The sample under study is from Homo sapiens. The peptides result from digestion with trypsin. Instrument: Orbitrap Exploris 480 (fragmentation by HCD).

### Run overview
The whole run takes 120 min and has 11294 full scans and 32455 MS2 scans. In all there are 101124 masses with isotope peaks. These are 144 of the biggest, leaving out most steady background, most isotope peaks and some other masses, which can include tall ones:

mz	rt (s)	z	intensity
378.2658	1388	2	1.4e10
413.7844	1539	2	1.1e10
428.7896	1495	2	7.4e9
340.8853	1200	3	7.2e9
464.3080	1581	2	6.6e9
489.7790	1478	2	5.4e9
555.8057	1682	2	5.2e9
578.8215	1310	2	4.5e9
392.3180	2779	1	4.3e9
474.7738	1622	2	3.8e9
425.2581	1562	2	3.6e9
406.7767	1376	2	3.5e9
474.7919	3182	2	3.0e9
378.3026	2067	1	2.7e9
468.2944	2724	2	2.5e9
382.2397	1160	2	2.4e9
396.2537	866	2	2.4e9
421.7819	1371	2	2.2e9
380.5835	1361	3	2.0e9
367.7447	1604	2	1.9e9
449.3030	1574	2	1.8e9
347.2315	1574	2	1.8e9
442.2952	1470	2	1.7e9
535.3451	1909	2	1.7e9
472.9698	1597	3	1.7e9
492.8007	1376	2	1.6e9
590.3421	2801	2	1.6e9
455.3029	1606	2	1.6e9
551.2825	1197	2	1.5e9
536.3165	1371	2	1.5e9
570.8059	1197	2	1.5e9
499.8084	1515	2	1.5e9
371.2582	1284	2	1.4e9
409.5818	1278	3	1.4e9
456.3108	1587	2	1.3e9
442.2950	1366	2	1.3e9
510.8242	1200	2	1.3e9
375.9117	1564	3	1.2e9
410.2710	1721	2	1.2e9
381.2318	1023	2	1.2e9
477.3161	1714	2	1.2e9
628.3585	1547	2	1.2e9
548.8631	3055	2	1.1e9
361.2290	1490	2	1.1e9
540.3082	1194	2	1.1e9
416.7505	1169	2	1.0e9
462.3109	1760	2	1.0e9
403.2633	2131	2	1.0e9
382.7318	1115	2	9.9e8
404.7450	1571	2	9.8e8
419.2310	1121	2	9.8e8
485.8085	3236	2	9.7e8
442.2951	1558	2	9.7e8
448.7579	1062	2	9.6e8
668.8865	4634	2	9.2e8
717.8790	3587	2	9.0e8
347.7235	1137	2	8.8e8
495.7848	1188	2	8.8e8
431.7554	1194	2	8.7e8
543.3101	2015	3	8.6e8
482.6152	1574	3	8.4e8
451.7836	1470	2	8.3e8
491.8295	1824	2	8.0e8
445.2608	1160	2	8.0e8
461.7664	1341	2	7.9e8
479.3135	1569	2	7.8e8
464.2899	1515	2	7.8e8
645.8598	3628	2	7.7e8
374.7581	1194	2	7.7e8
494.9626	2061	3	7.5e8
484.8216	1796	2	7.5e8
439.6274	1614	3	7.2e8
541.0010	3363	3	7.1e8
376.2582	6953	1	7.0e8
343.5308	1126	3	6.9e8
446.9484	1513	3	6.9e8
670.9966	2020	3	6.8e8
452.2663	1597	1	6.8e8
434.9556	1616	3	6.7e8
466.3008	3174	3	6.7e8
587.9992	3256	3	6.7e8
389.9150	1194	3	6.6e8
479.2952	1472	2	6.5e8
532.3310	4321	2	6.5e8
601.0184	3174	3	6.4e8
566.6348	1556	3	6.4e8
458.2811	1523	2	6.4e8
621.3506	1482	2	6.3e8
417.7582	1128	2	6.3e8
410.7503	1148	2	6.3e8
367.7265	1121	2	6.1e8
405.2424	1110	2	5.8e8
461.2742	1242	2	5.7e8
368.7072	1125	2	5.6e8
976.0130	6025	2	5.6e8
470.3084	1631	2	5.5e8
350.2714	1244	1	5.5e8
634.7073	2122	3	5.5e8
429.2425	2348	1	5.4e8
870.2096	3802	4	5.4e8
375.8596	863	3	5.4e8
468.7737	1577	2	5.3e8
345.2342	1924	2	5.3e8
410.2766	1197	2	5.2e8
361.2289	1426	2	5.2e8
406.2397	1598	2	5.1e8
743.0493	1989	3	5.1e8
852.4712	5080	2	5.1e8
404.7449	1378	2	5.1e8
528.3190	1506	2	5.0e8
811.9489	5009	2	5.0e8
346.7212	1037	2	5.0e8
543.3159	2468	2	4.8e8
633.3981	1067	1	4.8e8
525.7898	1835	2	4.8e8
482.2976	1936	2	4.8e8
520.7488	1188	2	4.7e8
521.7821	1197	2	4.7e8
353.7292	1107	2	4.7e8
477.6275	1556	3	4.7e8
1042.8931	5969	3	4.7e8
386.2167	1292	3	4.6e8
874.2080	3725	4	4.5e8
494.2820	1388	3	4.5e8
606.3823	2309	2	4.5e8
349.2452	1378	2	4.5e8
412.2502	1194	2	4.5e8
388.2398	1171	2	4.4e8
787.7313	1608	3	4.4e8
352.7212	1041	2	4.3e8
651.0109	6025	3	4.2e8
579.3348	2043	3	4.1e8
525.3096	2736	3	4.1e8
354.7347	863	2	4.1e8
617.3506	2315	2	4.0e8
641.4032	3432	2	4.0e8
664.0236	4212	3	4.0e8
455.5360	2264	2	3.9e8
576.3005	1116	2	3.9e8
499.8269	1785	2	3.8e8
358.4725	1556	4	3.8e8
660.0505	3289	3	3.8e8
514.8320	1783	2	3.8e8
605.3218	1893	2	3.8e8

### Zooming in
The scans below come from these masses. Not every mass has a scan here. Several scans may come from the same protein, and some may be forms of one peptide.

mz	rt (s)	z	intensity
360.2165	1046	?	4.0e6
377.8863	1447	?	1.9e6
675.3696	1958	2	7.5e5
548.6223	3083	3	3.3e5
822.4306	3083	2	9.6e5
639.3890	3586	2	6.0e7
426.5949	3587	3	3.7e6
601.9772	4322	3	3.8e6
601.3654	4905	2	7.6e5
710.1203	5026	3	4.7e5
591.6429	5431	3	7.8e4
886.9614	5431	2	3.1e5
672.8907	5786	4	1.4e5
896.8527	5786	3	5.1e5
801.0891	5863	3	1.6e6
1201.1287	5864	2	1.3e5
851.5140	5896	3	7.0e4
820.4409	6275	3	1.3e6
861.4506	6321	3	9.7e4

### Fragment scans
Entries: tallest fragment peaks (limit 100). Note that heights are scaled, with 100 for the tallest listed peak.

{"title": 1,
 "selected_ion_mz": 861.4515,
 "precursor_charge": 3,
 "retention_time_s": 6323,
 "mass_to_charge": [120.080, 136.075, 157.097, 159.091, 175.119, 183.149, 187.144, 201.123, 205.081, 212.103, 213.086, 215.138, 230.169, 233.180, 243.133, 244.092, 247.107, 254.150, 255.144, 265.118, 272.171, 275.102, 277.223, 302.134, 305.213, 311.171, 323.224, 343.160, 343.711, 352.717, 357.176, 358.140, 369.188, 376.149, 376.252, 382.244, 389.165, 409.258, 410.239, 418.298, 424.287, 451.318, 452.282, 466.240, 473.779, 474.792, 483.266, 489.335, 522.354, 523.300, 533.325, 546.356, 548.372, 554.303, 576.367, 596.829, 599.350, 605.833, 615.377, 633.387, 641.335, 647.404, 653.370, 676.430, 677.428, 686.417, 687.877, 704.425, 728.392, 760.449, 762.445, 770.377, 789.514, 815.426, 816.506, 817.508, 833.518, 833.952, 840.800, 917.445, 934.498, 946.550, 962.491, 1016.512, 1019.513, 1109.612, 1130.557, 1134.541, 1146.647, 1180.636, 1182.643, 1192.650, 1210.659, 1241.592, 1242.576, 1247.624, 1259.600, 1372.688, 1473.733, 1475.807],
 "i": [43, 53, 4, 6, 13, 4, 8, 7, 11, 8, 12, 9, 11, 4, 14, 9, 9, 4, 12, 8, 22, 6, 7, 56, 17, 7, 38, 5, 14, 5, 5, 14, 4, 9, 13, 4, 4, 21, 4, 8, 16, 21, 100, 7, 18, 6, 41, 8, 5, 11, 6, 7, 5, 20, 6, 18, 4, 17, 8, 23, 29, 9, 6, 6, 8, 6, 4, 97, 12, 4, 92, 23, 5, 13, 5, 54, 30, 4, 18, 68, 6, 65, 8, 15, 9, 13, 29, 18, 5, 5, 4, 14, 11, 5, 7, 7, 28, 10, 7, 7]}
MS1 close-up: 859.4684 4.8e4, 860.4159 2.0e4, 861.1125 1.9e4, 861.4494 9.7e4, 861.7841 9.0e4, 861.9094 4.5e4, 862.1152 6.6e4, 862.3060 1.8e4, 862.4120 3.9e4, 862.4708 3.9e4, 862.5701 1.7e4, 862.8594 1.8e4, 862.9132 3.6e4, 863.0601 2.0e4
Labelled peaks:
* 175.119 = y1 +R
* 272.171 = y2 +P
* 483.266 = y4 +PN
* 554.303 = y5 +A
* 641.335 = y6 +S
* 770.377 = y7 +E
* 917.445 = y8 +F
* 1016.512 = y9 +V
* 1130.557 = y10 +N
* 1259.600 = y11 +E
* 1372.688 = y12 +I
* 1473.733 = y13 +T
* 376.252 = b1 +[+304.2071]-A
* 489.335 = b2 +L
* 546.356 = b3 +G
* 633.387 = b4 +S
* 704.425 = b5 +A
* 817.508 = b6 +I
* 946.550 = b7 +E
* 1109.612 = b8 +Y
* 1210.659 = b9 +T
* 255.144 = y2-NH3
* 369.188 = y3-NH3
* 466.240 = y4-NH3
* 1241.592 = y11-H2O
* 1242.576 = y11-NH3
* 615.377 = b4-H2O
* 686.417 = b5-H2O
* 1192.650 = b9-H2O
* 676.430 = a5
* 789.514 = a6
* 187.144 = internal-TI-CO
* 212.103 = internal-PN
* 215.138 = internal-TI
* 243.133 = internal-IE
* 244.092 = internal-EN
* 247.107 = internal-YT-H2O
* 265.118 = internal-YT
* 343.160 = internal-ENV
* 357.176 = internal-IEN
* 120.080 = Imm-F
* 136.075 = Imm-Y
* 305.213 = tag ion
Proposed peptides:
- [+304.2071]-ALGSAIEYTIENVFESAPNPR [firm, 99%]

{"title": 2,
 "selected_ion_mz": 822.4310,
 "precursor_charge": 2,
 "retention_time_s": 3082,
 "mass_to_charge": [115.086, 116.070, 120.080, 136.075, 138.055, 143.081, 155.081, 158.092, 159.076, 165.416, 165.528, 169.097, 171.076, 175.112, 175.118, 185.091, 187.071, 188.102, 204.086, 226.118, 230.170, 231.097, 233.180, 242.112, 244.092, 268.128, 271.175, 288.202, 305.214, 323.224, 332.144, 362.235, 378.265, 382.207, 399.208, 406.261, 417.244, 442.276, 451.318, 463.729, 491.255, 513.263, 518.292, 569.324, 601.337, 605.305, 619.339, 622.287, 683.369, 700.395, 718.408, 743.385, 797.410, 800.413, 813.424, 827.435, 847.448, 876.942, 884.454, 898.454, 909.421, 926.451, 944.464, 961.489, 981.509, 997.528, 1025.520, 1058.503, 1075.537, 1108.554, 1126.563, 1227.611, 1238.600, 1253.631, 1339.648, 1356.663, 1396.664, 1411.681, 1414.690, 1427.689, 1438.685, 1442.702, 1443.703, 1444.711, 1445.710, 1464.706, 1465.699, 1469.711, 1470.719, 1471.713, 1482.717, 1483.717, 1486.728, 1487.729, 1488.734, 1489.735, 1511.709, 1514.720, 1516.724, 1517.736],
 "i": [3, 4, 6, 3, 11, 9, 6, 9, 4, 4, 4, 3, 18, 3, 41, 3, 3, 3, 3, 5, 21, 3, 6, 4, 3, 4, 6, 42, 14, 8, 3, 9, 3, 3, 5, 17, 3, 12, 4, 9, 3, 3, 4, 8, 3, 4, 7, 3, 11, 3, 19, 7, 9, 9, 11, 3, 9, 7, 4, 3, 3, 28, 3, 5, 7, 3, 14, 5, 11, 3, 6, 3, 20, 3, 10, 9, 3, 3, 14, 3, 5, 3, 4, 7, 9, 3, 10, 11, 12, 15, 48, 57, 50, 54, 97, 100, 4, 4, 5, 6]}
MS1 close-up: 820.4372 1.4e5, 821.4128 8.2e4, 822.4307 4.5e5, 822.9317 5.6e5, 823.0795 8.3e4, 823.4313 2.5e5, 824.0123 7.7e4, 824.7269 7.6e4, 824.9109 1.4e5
Labelled peaks:
* 175.118 = y1 +R
* 288.202 = y2 +I
* 417.244 = y3 +E
* 518.292 = y4 +T
* 619.339 = y5 +T
* 718.408 = y6 +V
* 847.448 = y7 +E
* 961.489 = y8 +N
* 1075.537 = y9 +N
* 1238.600 = y10 +Y
* 406.261 = b1 +[+304.2071]-T
* 569.324 = b2 +Y
* 683.369 = b3 +N
* 797.410 = b4 +N
* 926.451 = b5 +E
* 1025.520 = b6 +V
* 1126.563 = b7 +T
* 1227.611 = b8 +T
* 1356.663 = b9 +E
* 158.092 = y1-NH3
* 271.175 = y2-NH3
* 700.395 = y6-H2O
* 944.464 = y8-NH3
* 1058.503 = y9-NH3
* 909.421 = b5-NH3
* 1108.554 = b7-H2O
* 378.265 = a1
* 898.454 = a5
* 997.528 = a6
* 813.424 = prec-H2O 2+
* 332.144 = internal-TTE
* 136.075 = Imm-Y
* 305.214 = tag ion
Proposed peptides:
- [+304.2071]-TYNNEVTTEIR [firm, 99%]

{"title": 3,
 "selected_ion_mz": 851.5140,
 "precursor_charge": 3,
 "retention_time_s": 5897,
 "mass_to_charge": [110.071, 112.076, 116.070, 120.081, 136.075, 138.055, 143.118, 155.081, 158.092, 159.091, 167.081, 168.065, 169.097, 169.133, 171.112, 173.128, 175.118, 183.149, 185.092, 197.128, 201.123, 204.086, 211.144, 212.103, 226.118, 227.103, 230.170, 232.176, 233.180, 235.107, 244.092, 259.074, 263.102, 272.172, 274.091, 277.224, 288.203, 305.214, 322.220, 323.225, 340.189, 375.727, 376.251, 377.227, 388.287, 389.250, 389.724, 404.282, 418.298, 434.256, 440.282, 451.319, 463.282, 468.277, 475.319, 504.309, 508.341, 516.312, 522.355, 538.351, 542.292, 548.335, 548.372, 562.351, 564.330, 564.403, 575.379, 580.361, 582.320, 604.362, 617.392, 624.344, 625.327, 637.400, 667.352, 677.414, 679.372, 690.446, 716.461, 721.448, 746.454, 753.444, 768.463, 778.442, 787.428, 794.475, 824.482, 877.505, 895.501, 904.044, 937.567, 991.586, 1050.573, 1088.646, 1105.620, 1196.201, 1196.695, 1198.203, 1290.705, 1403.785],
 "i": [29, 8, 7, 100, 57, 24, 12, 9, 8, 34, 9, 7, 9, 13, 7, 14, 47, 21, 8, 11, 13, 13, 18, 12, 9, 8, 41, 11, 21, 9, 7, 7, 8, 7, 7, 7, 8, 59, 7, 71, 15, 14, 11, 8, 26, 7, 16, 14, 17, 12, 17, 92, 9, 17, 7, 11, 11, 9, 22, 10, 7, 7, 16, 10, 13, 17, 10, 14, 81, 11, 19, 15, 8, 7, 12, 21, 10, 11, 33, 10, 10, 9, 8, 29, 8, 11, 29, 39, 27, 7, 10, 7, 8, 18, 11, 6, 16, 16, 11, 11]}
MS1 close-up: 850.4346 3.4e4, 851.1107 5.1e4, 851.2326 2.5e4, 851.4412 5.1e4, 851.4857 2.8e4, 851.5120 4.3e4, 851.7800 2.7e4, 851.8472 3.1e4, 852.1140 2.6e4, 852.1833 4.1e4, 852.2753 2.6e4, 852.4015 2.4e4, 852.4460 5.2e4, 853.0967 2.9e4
Labelled peaks:
* 175.118 = y1 +R
* 389.250 = y3 +LT
* 746.454 = y6 +PLF
* 1088.646 = y10
* 1290.705 = y12 +SD
* 1403.785 = y13 +L
* 434.256 = b1 +[+304.2071]-E
* 604.362 = b3 +AV
* 575.379 = b5 2+ +LK[+304.2071]
* 768.463 = b9 2+
* 904.044 = b12 2+ +GIT
* 158.092 = y1-NH3
* 120.081 = Imm-F
* 305.214 = tag ion
Proposed peptides:
- [+304.2071]-EAVLK[+304.2071]LSDAGITPLFLTR [good, 90%]

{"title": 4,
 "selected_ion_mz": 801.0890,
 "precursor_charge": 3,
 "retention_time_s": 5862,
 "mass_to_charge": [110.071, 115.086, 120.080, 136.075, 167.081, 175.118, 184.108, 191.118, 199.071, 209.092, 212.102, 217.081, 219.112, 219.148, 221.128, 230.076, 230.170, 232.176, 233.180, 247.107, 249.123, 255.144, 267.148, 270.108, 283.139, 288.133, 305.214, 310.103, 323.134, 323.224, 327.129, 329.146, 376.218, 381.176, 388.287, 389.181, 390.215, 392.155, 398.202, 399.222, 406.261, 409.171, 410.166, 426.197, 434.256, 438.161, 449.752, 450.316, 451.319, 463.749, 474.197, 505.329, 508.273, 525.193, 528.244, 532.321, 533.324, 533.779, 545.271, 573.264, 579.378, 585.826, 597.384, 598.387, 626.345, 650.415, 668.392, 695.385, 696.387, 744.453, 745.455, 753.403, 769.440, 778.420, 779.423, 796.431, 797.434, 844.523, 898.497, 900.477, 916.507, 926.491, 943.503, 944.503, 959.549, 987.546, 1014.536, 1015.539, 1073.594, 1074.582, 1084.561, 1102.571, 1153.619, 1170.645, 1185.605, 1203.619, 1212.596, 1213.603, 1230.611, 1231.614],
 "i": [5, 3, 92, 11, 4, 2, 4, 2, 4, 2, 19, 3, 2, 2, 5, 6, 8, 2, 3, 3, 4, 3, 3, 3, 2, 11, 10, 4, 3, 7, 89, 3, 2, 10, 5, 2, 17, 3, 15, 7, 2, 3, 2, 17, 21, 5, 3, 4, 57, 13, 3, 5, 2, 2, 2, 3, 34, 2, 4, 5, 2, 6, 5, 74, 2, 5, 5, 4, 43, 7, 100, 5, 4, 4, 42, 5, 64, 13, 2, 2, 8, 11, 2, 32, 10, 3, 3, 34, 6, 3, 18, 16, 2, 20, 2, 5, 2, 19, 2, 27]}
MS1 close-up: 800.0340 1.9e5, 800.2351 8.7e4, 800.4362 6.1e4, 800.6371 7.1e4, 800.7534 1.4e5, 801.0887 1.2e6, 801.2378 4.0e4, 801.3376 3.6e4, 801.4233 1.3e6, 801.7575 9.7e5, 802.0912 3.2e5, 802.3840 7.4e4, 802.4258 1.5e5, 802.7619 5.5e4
Labelled peaks:
* 451.319 = y1 +K[+304.2071]
* 598.387 = y2 +F
* 745.455 = y3 +F
* 844.523 = y4 +V
* 959.549 = y5 +D
* 1073.594 = y6 +N
* 1170.645 = y7 +P
* 585.826 = y7 2+
* 434.256 = b1 +[+304.2071]-E
* 533.324 = b2 +V
* 696.387 = b3 +Y
* 797.434 = b4 +T
* 944.503 = b5 +F
* 1015.539 = b6 +A
* 1102.571 = b7 +S
* 1231.614 = b8 +E
* 1153.619 = y7-NH3
* 779.423 = b4-H2O
* 926.491 = b5-H2O
* 1084.561 = b7-H2O
* 1213.603 = b8-H2O
* 406.261 = a1
* 505.329 = a2
* 668.392 = a3
* 769.440 = a4
* 916.507 = a5
* 987.546 = a6
* 1074.582 = a7
* 1203.619 = a8
* 184.108 = internal-PN-CO
* 191.118 = internal-FA-CO
* 199.071 = internal-SE-H2O
* 212.102 = internal-PN
* 217.081 = internal-SE
* 219.112 = internal-FA
* 221.128 = internal-TF-CO
* 230.076 = internal-ND
* 249.123 = internal-TF
* 327.129 = internal-PND
* 329.146 = internal-NDV
* 426.197 = internal-PNDV
* 573.264 = internal-PNDVF
* 120.080 = Imm-F
* 136.075 = Imm-Y
* 305.214 = tag ion
Proposed peptides:
- [+304.2071]-EVYTFASEPNDVFFK[+304.2071] [firm, 99%]

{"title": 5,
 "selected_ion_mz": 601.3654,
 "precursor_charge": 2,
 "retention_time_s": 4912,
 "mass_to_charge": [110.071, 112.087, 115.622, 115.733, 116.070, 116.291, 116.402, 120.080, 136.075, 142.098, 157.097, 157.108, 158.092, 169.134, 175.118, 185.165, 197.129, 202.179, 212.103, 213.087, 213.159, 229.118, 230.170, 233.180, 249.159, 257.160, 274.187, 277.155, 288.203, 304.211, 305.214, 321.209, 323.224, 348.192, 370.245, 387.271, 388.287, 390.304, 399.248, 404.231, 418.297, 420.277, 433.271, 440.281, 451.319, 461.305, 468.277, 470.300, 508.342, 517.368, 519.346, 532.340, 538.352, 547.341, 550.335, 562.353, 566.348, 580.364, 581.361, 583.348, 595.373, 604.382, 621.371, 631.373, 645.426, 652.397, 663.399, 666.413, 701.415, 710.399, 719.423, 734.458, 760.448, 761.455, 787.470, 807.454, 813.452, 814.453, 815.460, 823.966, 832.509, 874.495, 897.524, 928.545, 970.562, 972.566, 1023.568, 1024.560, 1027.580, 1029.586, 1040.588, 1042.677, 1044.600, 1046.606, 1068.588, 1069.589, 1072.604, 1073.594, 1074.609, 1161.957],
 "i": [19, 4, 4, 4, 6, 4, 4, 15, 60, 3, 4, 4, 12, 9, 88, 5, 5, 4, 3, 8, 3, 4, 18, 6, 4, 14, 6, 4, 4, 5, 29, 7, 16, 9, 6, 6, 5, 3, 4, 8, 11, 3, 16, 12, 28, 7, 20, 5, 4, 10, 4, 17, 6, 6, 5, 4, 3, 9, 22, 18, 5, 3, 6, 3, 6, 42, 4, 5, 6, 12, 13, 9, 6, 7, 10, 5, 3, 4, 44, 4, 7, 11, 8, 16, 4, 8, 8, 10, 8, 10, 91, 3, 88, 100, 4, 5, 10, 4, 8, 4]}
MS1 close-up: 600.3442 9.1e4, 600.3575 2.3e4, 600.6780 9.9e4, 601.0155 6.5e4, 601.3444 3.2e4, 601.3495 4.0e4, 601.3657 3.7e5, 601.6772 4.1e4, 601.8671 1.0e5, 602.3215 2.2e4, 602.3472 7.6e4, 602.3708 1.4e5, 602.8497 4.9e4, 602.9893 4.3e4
Labelled peaks:
* 175.118 = y1 +R
* 274.187 = y2 +V
* 387.271 = y3 +L
* 550.335 = y4 +Y
* 621.371 = y5 +A
* 734.458 = y6 +I
* 468.277 = b1 +[+304.2071]-Y
* 581.361 = b2 +I
* 652.397 = b3 +A
* 815.460 = b4 +Y
* 928.545 = b5 +L
* 157.108 = y1-H2O
* 158.092 = y1-NH3
* 257.160 = y2-NH3
* 370.245 = y3-NH3
* 440.281 = a1
* 787.470 = a4
* 348.192 = internal-IAY
* 112.087 = Imm-R-NH3
* 136.075 = Imm-Y
* 305.214 = tag ion
Proposed peptides:
- [+304.2071]-YIAYLVR [firm, 99%]

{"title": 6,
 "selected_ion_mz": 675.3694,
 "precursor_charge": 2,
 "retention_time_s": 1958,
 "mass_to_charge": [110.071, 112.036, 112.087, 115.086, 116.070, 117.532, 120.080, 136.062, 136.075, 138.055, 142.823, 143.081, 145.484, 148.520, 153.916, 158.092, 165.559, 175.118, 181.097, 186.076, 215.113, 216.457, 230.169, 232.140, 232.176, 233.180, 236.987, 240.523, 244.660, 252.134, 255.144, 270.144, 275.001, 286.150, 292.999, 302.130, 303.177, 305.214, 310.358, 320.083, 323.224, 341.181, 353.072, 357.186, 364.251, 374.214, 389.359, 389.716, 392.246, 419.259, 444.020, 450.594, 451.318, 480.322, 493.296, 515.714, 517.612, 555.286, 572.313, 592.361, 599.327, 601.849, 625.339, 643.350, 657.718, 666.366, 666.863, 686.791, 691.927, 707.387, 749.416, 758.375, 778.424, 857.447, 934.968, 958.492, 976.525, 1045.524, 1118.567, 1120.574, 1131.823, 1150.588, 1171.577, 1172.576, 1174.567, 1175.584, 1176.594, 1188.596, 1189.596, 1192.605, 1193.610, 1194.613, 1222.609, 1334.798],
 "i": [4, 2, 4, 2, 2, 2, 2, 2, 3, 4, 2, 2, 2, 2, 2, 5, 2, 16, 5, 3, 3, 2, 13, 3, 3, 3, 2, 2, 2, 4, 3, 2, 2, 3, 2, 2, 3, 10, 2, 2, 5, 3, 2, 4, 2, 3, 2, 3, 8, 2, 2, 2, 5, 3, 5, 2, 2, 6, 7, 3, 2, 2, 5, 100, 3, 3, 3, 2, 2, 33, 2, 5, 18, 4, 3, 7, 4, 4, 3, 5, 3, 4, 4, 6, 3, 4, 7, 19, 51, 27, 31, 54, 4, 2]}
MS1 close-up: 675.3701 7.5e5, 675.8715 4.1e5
Labelled peaks:
* 175.118 = y1 +R
* 232.140 = y2 +G
* 303.177 = y3 +A
* 374.214 = y4 +A
* 572.313 = y6 +PT
* 643.350 = y7 +A
* 758.375 = y8 +D
* 857.447 = y9 +V
* 958.492 = y10 +T
* 392.246 = b1 +[+304.2071]-S
* 493.296 = b2 +T
* 592.361 = b3 +V
* 707.387 = b4 +D
* 778.424 = b5 +A
* 976.525 = b7 +PT
* 158.092 = y1-NH3
* 215.113 = y2-NH3
* 286.150 = y3-NH3
* 357.186 = y4-NH3
* 555.286 = y6-NH3
* 625.339 = y7-H2O
* 364.251 = a1
* 666.366 = prec-H2O 2+
* 252.134 = internal-APT-H2O
* 270.144 = internal-APT
* 341.181 = internal-APTA
* 112.087 = Imm-R-NH3
* 305.214 = tag ion
* 666.863 = prec-H2O 2+ isotope
Proposed peptides:
- [+304.2071]-STVDAPTAAGR [firm, 99%]

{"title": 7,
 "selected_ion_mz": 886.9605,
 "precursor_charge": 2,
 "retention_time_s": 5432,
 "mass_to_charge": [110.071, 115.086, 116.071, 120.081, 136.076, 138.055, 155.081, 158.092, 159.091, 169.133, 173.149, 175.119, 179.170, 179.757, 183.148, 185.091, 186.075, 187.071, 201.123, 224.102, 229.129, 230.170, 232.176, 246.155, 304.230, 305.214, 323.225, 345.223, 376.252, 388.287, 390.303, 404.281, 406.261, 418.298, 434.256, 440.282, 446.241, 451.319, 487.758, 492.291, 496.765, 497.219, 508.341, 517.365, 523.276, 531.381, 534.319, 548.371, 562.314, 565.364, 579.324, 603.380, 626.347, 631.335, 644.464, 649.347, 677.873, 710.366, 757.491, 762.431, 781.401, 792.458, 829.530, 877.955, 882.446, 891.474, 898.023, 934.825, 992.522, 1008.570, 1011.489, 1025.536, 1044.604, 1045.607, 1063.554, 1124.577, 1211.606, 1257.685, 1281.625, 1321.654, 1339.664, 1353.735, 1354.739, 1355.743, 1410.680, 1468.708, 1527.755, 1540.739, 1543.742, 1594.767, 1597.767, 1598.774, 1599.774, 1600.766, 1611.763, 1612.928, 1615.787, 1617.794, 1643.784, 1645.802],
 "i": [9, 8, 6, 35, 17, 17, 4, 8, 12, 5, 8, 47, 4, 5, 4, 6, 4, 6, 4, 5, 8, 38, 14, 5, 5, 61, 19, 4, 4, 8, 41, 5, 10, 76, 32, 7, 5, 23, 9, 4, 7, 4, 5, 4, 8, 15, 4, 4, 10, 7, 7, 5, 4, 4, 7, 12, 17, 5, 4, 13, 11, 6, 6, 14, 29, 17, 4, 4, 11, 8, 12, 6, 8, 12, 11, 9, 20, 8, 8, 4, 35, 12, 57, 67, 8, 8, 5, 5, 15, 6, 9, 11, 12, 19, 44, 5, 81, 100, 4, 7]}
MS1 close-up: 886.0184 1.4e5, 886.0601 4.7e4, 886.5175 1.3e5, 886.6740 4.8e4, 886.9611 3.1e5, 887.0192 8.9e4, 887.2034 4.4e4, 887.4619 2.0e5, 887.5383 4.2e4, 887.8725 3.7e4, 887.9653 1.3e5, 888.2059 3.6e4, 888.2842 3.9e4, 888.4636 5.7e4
Labelled peaks:
* 175.119 = y1 +R
* 246.155 = y2 +A
* 345.223 = y3 +V
* 492.291 = y4 +F
* 579.324 = y5 +S
* 710.366 = y6 +M
* 781.401 = y7 +A
* 882.446 = y8 +T
* 1011.489 = y9 +E
* 1124.577 = y10 +L
* 1211.606 = y11 +S
* 1339.664 = y12 +Q
* 434.256 = b1 +[+304.2071]-Q[+0.9840]
* 562.314 = b2 +Q
* 649.347 = b3 +S
* 762.431 = b4 +L
* 891.474 = b5 +E
* 992.522 = b6 +T
* 1063.554 = b7 +A
* 1281.625 = b9 +MS
* 1527.755 = b11 +FV
* 158.092 = y1-NH3
* 229.129 = y2-NH3
* 1321.654 = y12-H2O
* 631.335 = b3-H2O
* 1410.680 = b10-H2O
* 406.261 = a1
* 534.319 = a2
* 877.955 = prec-H2O 2+
* 120.081 = Imm-F
* 305.214 = tag ion
Proposed peptides:
- [+304.2071]-Q[+0.9840]QSLETAMSFVAR [firm, 99%]

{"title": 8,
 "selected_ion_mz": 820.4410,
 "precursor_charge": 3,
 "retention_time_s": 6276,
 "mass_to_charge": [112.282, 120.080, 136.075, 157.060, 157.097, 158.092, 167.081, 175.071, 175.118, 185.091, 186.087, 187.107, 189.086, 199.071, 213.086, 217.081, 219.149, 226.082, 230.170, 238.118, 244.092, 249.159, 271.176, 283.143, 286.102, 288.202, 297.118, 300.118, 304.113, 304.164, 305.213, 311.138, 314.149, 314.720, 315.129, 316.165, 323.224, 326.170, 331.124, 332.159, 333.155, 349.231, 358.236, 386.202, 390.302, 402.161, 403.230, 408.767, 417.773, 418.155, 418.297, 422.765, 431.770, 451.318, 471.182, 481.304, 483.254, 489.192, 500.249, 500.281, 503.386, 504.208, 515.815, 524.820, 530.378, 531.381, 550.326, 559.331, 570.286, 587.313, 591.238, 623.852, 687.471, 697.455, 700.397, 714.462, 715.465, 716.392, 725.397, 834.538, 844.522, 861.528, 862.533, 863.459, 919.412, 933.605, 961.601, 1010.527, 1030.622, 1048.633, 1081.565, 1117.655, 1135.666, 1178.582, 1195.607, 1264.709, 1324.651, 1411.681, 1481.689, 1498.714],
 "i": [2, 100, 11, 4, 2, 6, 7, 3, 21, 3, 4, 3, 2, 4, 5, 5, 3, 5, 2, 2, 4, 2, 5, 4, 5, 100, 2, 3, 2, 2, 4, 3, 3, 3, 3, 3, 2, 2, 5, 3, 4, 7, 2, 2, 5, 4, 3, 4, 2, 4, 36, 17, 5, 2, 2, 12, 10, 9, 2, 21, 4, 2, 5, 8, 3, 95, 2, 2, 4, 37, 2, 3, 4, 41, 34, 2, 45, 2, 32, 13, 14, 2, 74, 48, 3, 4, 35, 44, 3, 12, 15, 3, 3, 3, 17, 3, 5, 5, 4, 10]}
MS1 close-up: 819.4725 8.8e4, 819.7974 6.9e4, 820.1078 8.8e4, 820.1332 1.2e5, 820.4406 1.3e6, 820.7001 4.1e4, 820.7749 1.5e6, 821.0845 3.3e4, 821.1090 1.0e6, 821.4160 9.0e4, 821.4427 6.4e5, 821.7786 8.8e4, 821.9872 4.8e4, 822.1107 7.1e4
Labelled peaks:
* 175.118 = y1 +R
* 288.202 = y2 +I
* 403.230 = y3 +D
* 500.281 = y4 +P
* 587.313 = y5 +S
* 700.397 = y6 +L
* 863.459 = y7 +Y
* 1010.527 = y8 +F
* 1081.565 = y9 +A
* 1195.607 = y10 +N
* 1324.651 = y11 +E
* 1411.681 = y12 +S
* 1498.714 = y13 +S
* 418.297 = b1 +[+304.2071]-L
* 531.381 = b2 +L
* 715.465 = b4 +PS
* 862.533 = b5 +F
* 961.601 = b6 +V
* 1048.633 = b7 +S
* 1135.666 = b8 +S
* 1264.709 = b9 +E
* 158.092 = y1-NH3
* 271.176 = y2-NH3
* 386.202 = y3-NH3
* 483.254 = y4-NH3
* 570.286 = y5-NH3
* 1178.582 = y10-NH3
* 1481.689 = y13-NH3
* 697.455 = b4-H2O
* 844.522 = b5-H2O
* 1030.622 = b7-H2O
* 1117.655 = b8-H2O
* 390.302 = a1
* 503.386 = a2
* 687.471 = a4
* 834.538 = a5
* 933.605 = a6
* 157.060 = internal-SS-H2O
* 157.097 = internal-PS-CO
* 167.081 = internal-PS-H2O
* 175.071 = internal-SS
* 185.091 = internal-PS
* 186.087 = internal-NA
* 187.107 = internal-VS
* 189.086 = internal-SE-CO
* 199.071 = internal-SE-H2O
* 213.086 = internal-PD
* 217.081 = internal-SE
* 226.082 = internal-EN-H2O
* 244.092 = internal-EN
* 283.143 = internal-FY-CO
* 286.102 = internal-SSE-H2O
* 297.118 = internal-ENA-H2O
* 300.118 = internal-SPD
* 304.113 = internal-SSE
* 311.138 = internal-FY
* 314.149 = internal-PSF-H2O
* 315.129 = internal-ENA
* 326.170 = internal-PDI
* 331.124 = internal-SEN
* 332.159 = internal-PSF
* 333.155 = internal-NAF
* 402.161 = internal-SENA
* 418.155 = internal-SSEN
* 120.080 = Imm-F
* 136.075 = Imm-Y
* 305.213 = tag ion
Proposed peptides:
- [+304.2071]-LLPSFVSSENAFYLSPDIR [firm, 99%]

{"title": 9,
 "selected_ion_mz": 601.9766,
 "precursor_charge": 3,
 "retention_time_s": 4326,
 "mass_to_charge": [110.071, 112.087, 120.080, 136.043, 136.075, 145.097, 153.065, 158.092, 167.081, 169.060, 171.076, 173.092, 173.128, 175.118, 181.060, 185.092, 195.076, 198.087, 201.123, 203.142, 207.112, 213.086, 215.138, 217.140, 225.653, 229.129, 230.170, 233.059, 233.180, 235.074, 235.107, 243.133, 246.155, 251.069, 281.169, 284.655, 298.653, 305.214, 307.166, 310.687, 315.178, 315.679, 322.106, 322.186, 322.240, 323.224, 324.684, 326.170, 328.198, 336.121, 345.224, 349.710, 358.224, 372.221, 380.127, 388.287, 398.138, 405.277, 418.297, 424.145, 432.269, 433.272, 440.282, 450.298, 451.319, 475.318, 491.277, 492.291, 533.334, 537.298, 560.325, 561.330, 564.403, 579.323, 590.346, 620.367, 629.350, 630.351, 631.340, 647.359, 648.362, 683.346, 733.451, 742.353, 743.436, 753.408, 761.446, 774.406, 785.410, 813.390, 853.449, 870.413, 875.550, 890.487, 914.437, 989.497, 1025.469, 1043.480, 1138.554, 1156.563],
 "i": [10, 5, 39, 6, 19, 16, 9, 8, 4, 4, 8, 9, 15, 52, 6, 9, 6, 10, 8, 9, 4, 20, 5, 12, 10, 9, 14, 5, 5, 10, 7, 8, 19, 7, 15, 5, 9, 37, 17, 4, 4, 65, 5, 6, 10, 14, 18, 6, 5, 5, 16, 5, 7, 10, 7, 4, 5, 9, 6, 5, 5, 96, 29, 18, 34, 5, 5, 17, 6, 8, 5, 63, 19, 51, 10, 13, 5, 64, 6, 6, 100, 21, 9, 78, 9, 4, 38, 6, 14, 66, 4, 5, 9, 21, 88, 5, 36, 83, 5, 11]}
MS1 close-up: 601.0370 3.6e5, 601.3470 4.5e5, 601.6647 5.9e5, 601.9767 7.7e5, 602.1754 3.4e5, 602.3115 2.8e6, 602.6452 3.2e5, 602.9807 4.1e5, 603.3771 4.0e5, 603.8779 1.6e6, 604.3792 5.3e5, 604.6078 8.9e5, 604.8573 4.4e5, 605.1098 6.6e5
Against scan 7, the neutral mass is about 31.00 Da heavier. Recurring here: scan 7's y1, y2, y3, y4 and y5.
Labelled peaks:
* 175.118 = y1 +R
* 246.155 = y2 +A
* 345.224 = y3 +V
* 492.291 = y4 +F
* 579.323 = y5 +S
* 742.353 = y6 +M[+31.9898]
* 813.390 = y7 +A
* 914.437 = y8 +T
* 1043.480 = y9 +E
* 1156.563 = y10 +L
* 433.272 = b1 +[+304.2071]-Q
* 561.330 = b2 +Q
* 648.362 = b3 +S
* 761.446 = b4 +L
* 890.487 = b5 +E
* 158.092 = y1-NH3
* 229.129 = y2-NH3
* 328.198 = y3-NH3
* 1025.469 = y9-H2O
* 1138.554 = y10-H2O
* 630.351 = b3-H2O
* 631.340 = b3-NH3
* 743.436 = b4-H2O
* 405.277 = a1
* 533.334 = a2
* 620.367 = a3
* 733.451 = a4
* 145.097 = internal-TA-CO
* 173.092 = internal-TA
* 173.128 = internal-SL-CO
* 201.123 = internal-SL
* 207.112 = internal-SF-CO
* 215.138 = internal-LE-CO
* 233.059 = internal-M[+31.9898]S-H2O
* 235.074 = internal-AM[+31.9898]
* 235.107 = internal-SF
* 243.133 = internal-LE
* 251.069 = internal-M[+31.9898]S
* 322.106 = internal-AM[+31.9898]S
* 336.121 = internal-TAM[+31.9898]
* 380.127 = internal-M[+31.9898]SF-H2O
* 398.138 = internal-M[+31.9898]SF
* 112.087 = Imm-R-NH3
* 120.080 = Imm-F
* 305.214 = tag ion
Proposed peptides:
- [+304.2071]-QQSLETAM[+31.9898]SFVAR [good, 90%]

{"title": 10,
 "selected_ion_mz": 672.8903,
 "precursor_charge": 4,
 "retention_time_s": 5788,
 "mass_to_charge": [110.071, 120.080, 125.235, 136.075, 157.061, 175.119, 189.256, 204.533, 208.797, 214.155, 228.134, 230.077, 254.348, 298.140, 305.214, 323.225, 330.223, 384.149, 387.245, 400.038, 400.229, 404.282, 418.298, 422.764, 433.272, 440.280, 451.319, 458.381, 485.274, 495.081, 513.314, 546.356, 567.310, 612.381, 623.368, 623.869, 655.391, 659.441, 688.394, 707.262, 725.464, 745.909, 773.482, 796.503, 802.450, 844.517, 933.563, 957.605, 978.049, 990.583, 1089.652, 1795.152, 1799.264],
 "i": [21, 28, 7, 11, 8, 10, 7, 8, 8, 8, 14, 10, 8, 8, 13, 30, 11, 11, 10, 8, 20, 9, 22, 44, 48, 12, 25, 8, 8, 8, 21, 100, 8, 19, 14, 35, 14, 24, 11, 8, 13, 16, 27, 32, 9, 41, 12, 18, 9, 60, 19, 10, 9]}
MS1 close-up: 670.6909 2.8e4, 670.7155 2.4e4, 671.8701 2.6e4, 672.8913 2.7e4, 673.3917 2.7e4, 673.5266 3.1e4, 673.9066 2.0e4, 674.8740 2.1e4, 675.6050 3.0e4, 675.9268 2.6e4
Labelled peaks:
* 175.119 = y1 +R
* 400.229 = y4 +PAG
* 513.314 = y5 +L
* 612.381 = y6 +V
* 725.464 = y7 +L
* 796.503 = y8 +A
* 933.563 = y9 +H
* 990.583 = y10 +G
* 1089.652 = y11 +V
* 688.394 = y14 2+ +NTA
* 745.909 = y15 2+ +N[+0.9840]
* 802.450 = y16 2+ +I
* 433.272 = b1 +[+304.2071]-Q
* 546.356 = b2 +L
* 659.441 = b3 +I
* 773.482 = b4 +N
* 844.517 = b5 +A
* 957.605 = b6 +L
* 228.134 = internal-IN
* 230.077 = internal-N[+0.9840]N
* 110.071 = Imm-H
* 305.214 = tag ion
Proposed peptides:
- [+304.2071]-QLINALQIN[+0.9840]NTAVGHALVLPAGR [good, 85%]
- [+304.2071]-QLINALQINN[+0.9840]TAVGHALVLPAGR [speculative, 5%]

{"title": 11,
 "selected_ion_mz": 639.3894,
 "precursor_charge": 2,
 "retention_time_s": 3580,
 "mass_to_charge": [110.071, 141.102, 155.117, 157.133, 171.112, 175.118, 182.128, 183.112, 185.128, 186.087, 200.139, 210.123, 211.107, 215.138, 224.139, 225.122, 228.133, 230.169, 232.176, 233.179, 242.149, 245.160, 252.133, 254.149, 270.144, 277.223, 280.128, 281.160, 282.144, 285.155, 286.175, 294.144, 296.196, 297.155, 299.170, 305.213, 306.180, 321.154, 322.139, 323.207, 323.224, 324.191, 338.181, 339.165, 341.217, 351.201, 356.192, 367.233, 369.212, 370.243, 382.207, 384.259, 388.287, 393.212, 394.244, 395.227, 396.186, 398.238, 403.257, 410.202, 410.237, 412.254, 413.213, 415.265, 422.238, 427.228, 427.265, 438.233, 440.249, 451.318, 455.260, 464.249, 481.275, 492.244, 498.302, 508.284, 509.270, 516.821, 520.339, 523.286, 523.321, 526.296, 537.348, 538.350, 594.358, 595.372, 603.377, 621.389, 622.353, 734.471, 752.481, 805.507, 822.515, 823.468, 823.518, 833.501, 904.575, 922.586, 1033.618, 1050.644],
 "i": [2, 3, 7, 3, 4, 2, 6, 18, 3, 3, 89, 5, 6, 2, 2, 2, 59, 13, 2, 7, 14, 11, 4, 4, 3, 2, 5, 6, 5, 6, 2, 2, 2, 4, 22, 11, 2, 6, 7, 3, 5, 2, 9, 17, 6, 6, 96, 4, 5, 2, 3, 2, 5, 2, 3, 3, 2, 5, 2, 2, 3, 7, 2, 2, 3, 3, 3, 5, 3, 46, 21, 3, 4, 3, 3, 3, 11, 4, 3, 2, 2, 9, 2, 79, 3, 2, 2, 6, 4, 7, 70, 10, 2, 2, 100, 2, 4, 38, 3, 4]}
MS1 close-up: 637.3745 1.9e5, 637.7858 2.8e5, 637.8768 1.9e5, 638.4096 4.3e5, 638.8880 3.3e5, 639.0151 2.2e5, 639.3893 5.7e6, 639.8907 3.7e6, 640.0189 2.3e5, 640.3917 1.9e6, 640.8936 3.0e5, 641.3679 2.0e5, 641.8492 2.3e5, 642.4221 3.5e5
Labelled peaks:
* 451.318 = y1 +K[+304.2071]
* 538.350 = y2 +S
* 752.481 = y4 +LT
* 823.518 = y5 +A
* 922.586 = y6 +V
* 1050.644 = y7 +Q
* 228.133 = b2 +NL
* 356.192 = b3 +Q
* 455.260 = b4 +V
* 526.296 = b5 +A
* 520.339 = y2-H2O
* 621.389 = y3-H2O
* 734.471 = y4-H2O
* 805.507 = y5-H2O
* 403.257 = y5-H2O 2+
* 904.575 = y6-H2O
* 1033.618 = y7-NH3
* 516.821 = y7-H2O 2+
* 210.123 = b2-H2O
* 211.107 = b2-NH3
* 338.181 = b3-H2O
* 339.165 = b3-NH3
* 438.233 = b4-NH3
* 508.284 = b5-H2O
* 509.270 = b5-NH3
* 622.353 = b6-NH3
* 200.139 = a2
* 427.265 = a4
* 498.302 = a5
* 157.133 = internal-AL-CO
* 171.112 = internal-VA
* 185.128 = internal-AL
* 215.138 = internal-LT
* 242.149 = internal-LQ
* 286.175 = internal-ALT
* 299.170 = internal-QVA
* 341.217 = internal-LQV
* 412.254 = internal-LQVA
* 305.213 = tag ion
Proposed peptides:
- NLQVALTSK[+304.2071] [firm, 99%]

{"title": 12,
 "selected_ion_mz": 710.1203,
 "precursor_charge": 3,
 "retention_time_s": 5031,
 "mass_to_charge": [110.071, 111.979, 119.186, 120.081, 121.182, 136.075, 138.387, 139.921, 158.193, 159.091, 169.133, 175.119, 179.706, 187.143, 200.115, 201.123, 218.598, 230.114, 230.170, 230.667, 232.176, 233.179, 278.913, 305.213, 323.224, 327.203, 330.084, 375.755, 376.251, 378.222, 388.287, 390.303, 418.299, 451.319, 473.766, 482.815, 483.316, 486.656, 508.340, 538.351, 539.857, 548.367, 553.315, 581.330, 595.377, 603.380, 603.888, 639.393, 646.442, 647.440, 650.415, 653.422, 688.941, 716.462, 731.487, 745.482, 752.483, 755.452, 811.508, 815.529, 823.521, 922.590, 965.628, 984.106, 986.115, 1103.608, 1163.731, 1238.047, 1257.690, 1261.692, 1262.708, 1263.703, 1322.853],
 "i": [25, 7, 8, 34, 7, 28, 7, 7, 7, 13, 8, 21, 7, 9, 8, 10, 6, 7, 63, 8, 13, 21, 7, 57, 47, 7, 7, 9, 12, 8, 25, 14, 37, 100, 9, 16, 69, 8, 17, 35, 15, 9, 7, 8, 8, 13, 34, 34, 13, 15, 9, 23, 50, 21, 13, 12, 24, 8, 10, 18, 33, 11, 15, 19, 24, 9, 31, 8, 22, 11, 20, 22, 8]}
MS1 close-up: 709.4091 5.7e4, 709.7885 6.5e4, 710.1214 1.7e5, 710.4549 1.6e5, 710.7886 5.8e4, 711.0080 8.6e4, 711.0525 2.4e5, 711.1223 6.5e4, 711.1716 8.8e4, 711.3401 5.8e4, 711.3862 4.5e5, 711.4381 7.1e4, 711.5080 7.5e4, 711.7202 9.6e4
Against scan 11, this peptide measures about 850.57 Da heavier. Shared peaks include scan 11's y1, y2, y4, y5 and y6.
Labelled peaks:
* 451.319 = y1 +K[+304.2071]
* 538.351 = y2 +S
* 639.393 = y3 +T
* 752.483 = y4 +L
* 823.521 = y5 +A
* 922.590 = y6 +V
* 1163.731 = y8 +LQ
* 418.299 = b1 +[+304.2071]-I
* 965.628 = b3 +K[+304.2071]N[+0.9840]
* 483.316 = b3 2+
* 539.857 = b4 2+ +L
* 603.888 = b5 2+ +Q
* 653.422 = b6 2+ +V
* 688.941 = b7 2+ +A
* 745.482 = b8 2+ +L
* 595.377 = b5-NH3 2+
* 390.303 = a1
* 305.213 = tag ion
Proposed peptides:
- [+304.2071]-IK[+304.2071]N[+0.9840]LQVALTSK[+304.2071] [firm, 99%]

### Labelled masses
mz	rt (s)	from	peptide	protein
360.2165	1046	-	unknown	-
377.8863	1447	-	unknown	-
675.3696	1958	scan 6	[+304.2071]-STVDAPTAAGR	CCT7
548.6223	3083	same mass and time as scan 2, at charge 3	[+304.2071]-TYNNEVTTEIR	COL6A3
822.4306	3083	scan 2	[+304.2071]-TYNNEVTTEIR	COL6A3
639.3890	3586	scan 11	NLQVALTSK[+304.2071]	COL6A3
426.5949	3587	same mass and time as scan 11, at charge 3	NLQVALTSK[+304.2071]	COL6A3
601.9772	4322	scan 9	[+304.2071]-QQSLETAM[+31.9898]SFVAR	COL6A3
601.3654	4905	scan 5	[+304.2071]-YIAYLVR	COL6A3
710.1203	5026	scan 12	[+304.2071]-IK[+304.2071]N[+0.9840]LQVALTSK[+304.2071]	COL6A3
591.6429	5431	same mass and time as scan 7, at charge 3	[+304.2071]-Q[+0.9840]QSLETAMSFVAR	COL6A3
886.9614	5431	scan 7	[+304.2071]-Q[+0.9840]QSLETAMSFVAR	COL6A3
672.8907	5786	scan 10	[+304.2071]-QLINALQIN[+0.9840]NTAVGHALVLPAGR	COL6A3
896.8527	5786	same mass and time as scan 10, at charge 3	[+304.2071]-QLINALQIN[+0.9840]NTAVGHALVLPAGR	COL6A3
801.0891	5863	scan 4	[+304.2071]-EVYTFASEPNDVFFK[+304.2071]	COL6A3
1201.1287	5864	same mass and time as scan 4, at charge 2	[+304.2071]-EVYTFASEPNDVFFK[+304.2071]	COL6A3
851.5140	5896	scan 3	[+304.2071]-EAVLK[+304.2071]LSDAGITPLFLTR	COL6A3
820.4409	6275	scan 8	[+304.2071]-LLPSFVSSENAFYLSPDIR	COL6A3
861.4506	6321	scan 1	[+304.2071]-ALGSAIEYTIENVFESAPNPR	COL6A3

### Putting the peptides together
- Scans 1, 2, 3, 4, 5, 7, 8, 9, 10, 11 and 12: 10 peptides of Collagen alpha-3(VI) chain (COL6A3, P12111). These scans cover residues 2449-2459, 2473-2496, 2528-2545, 2550-2572, 2641-2647, 2714-2734, 2782-2796 and 2815-2833 of its 3177 residues.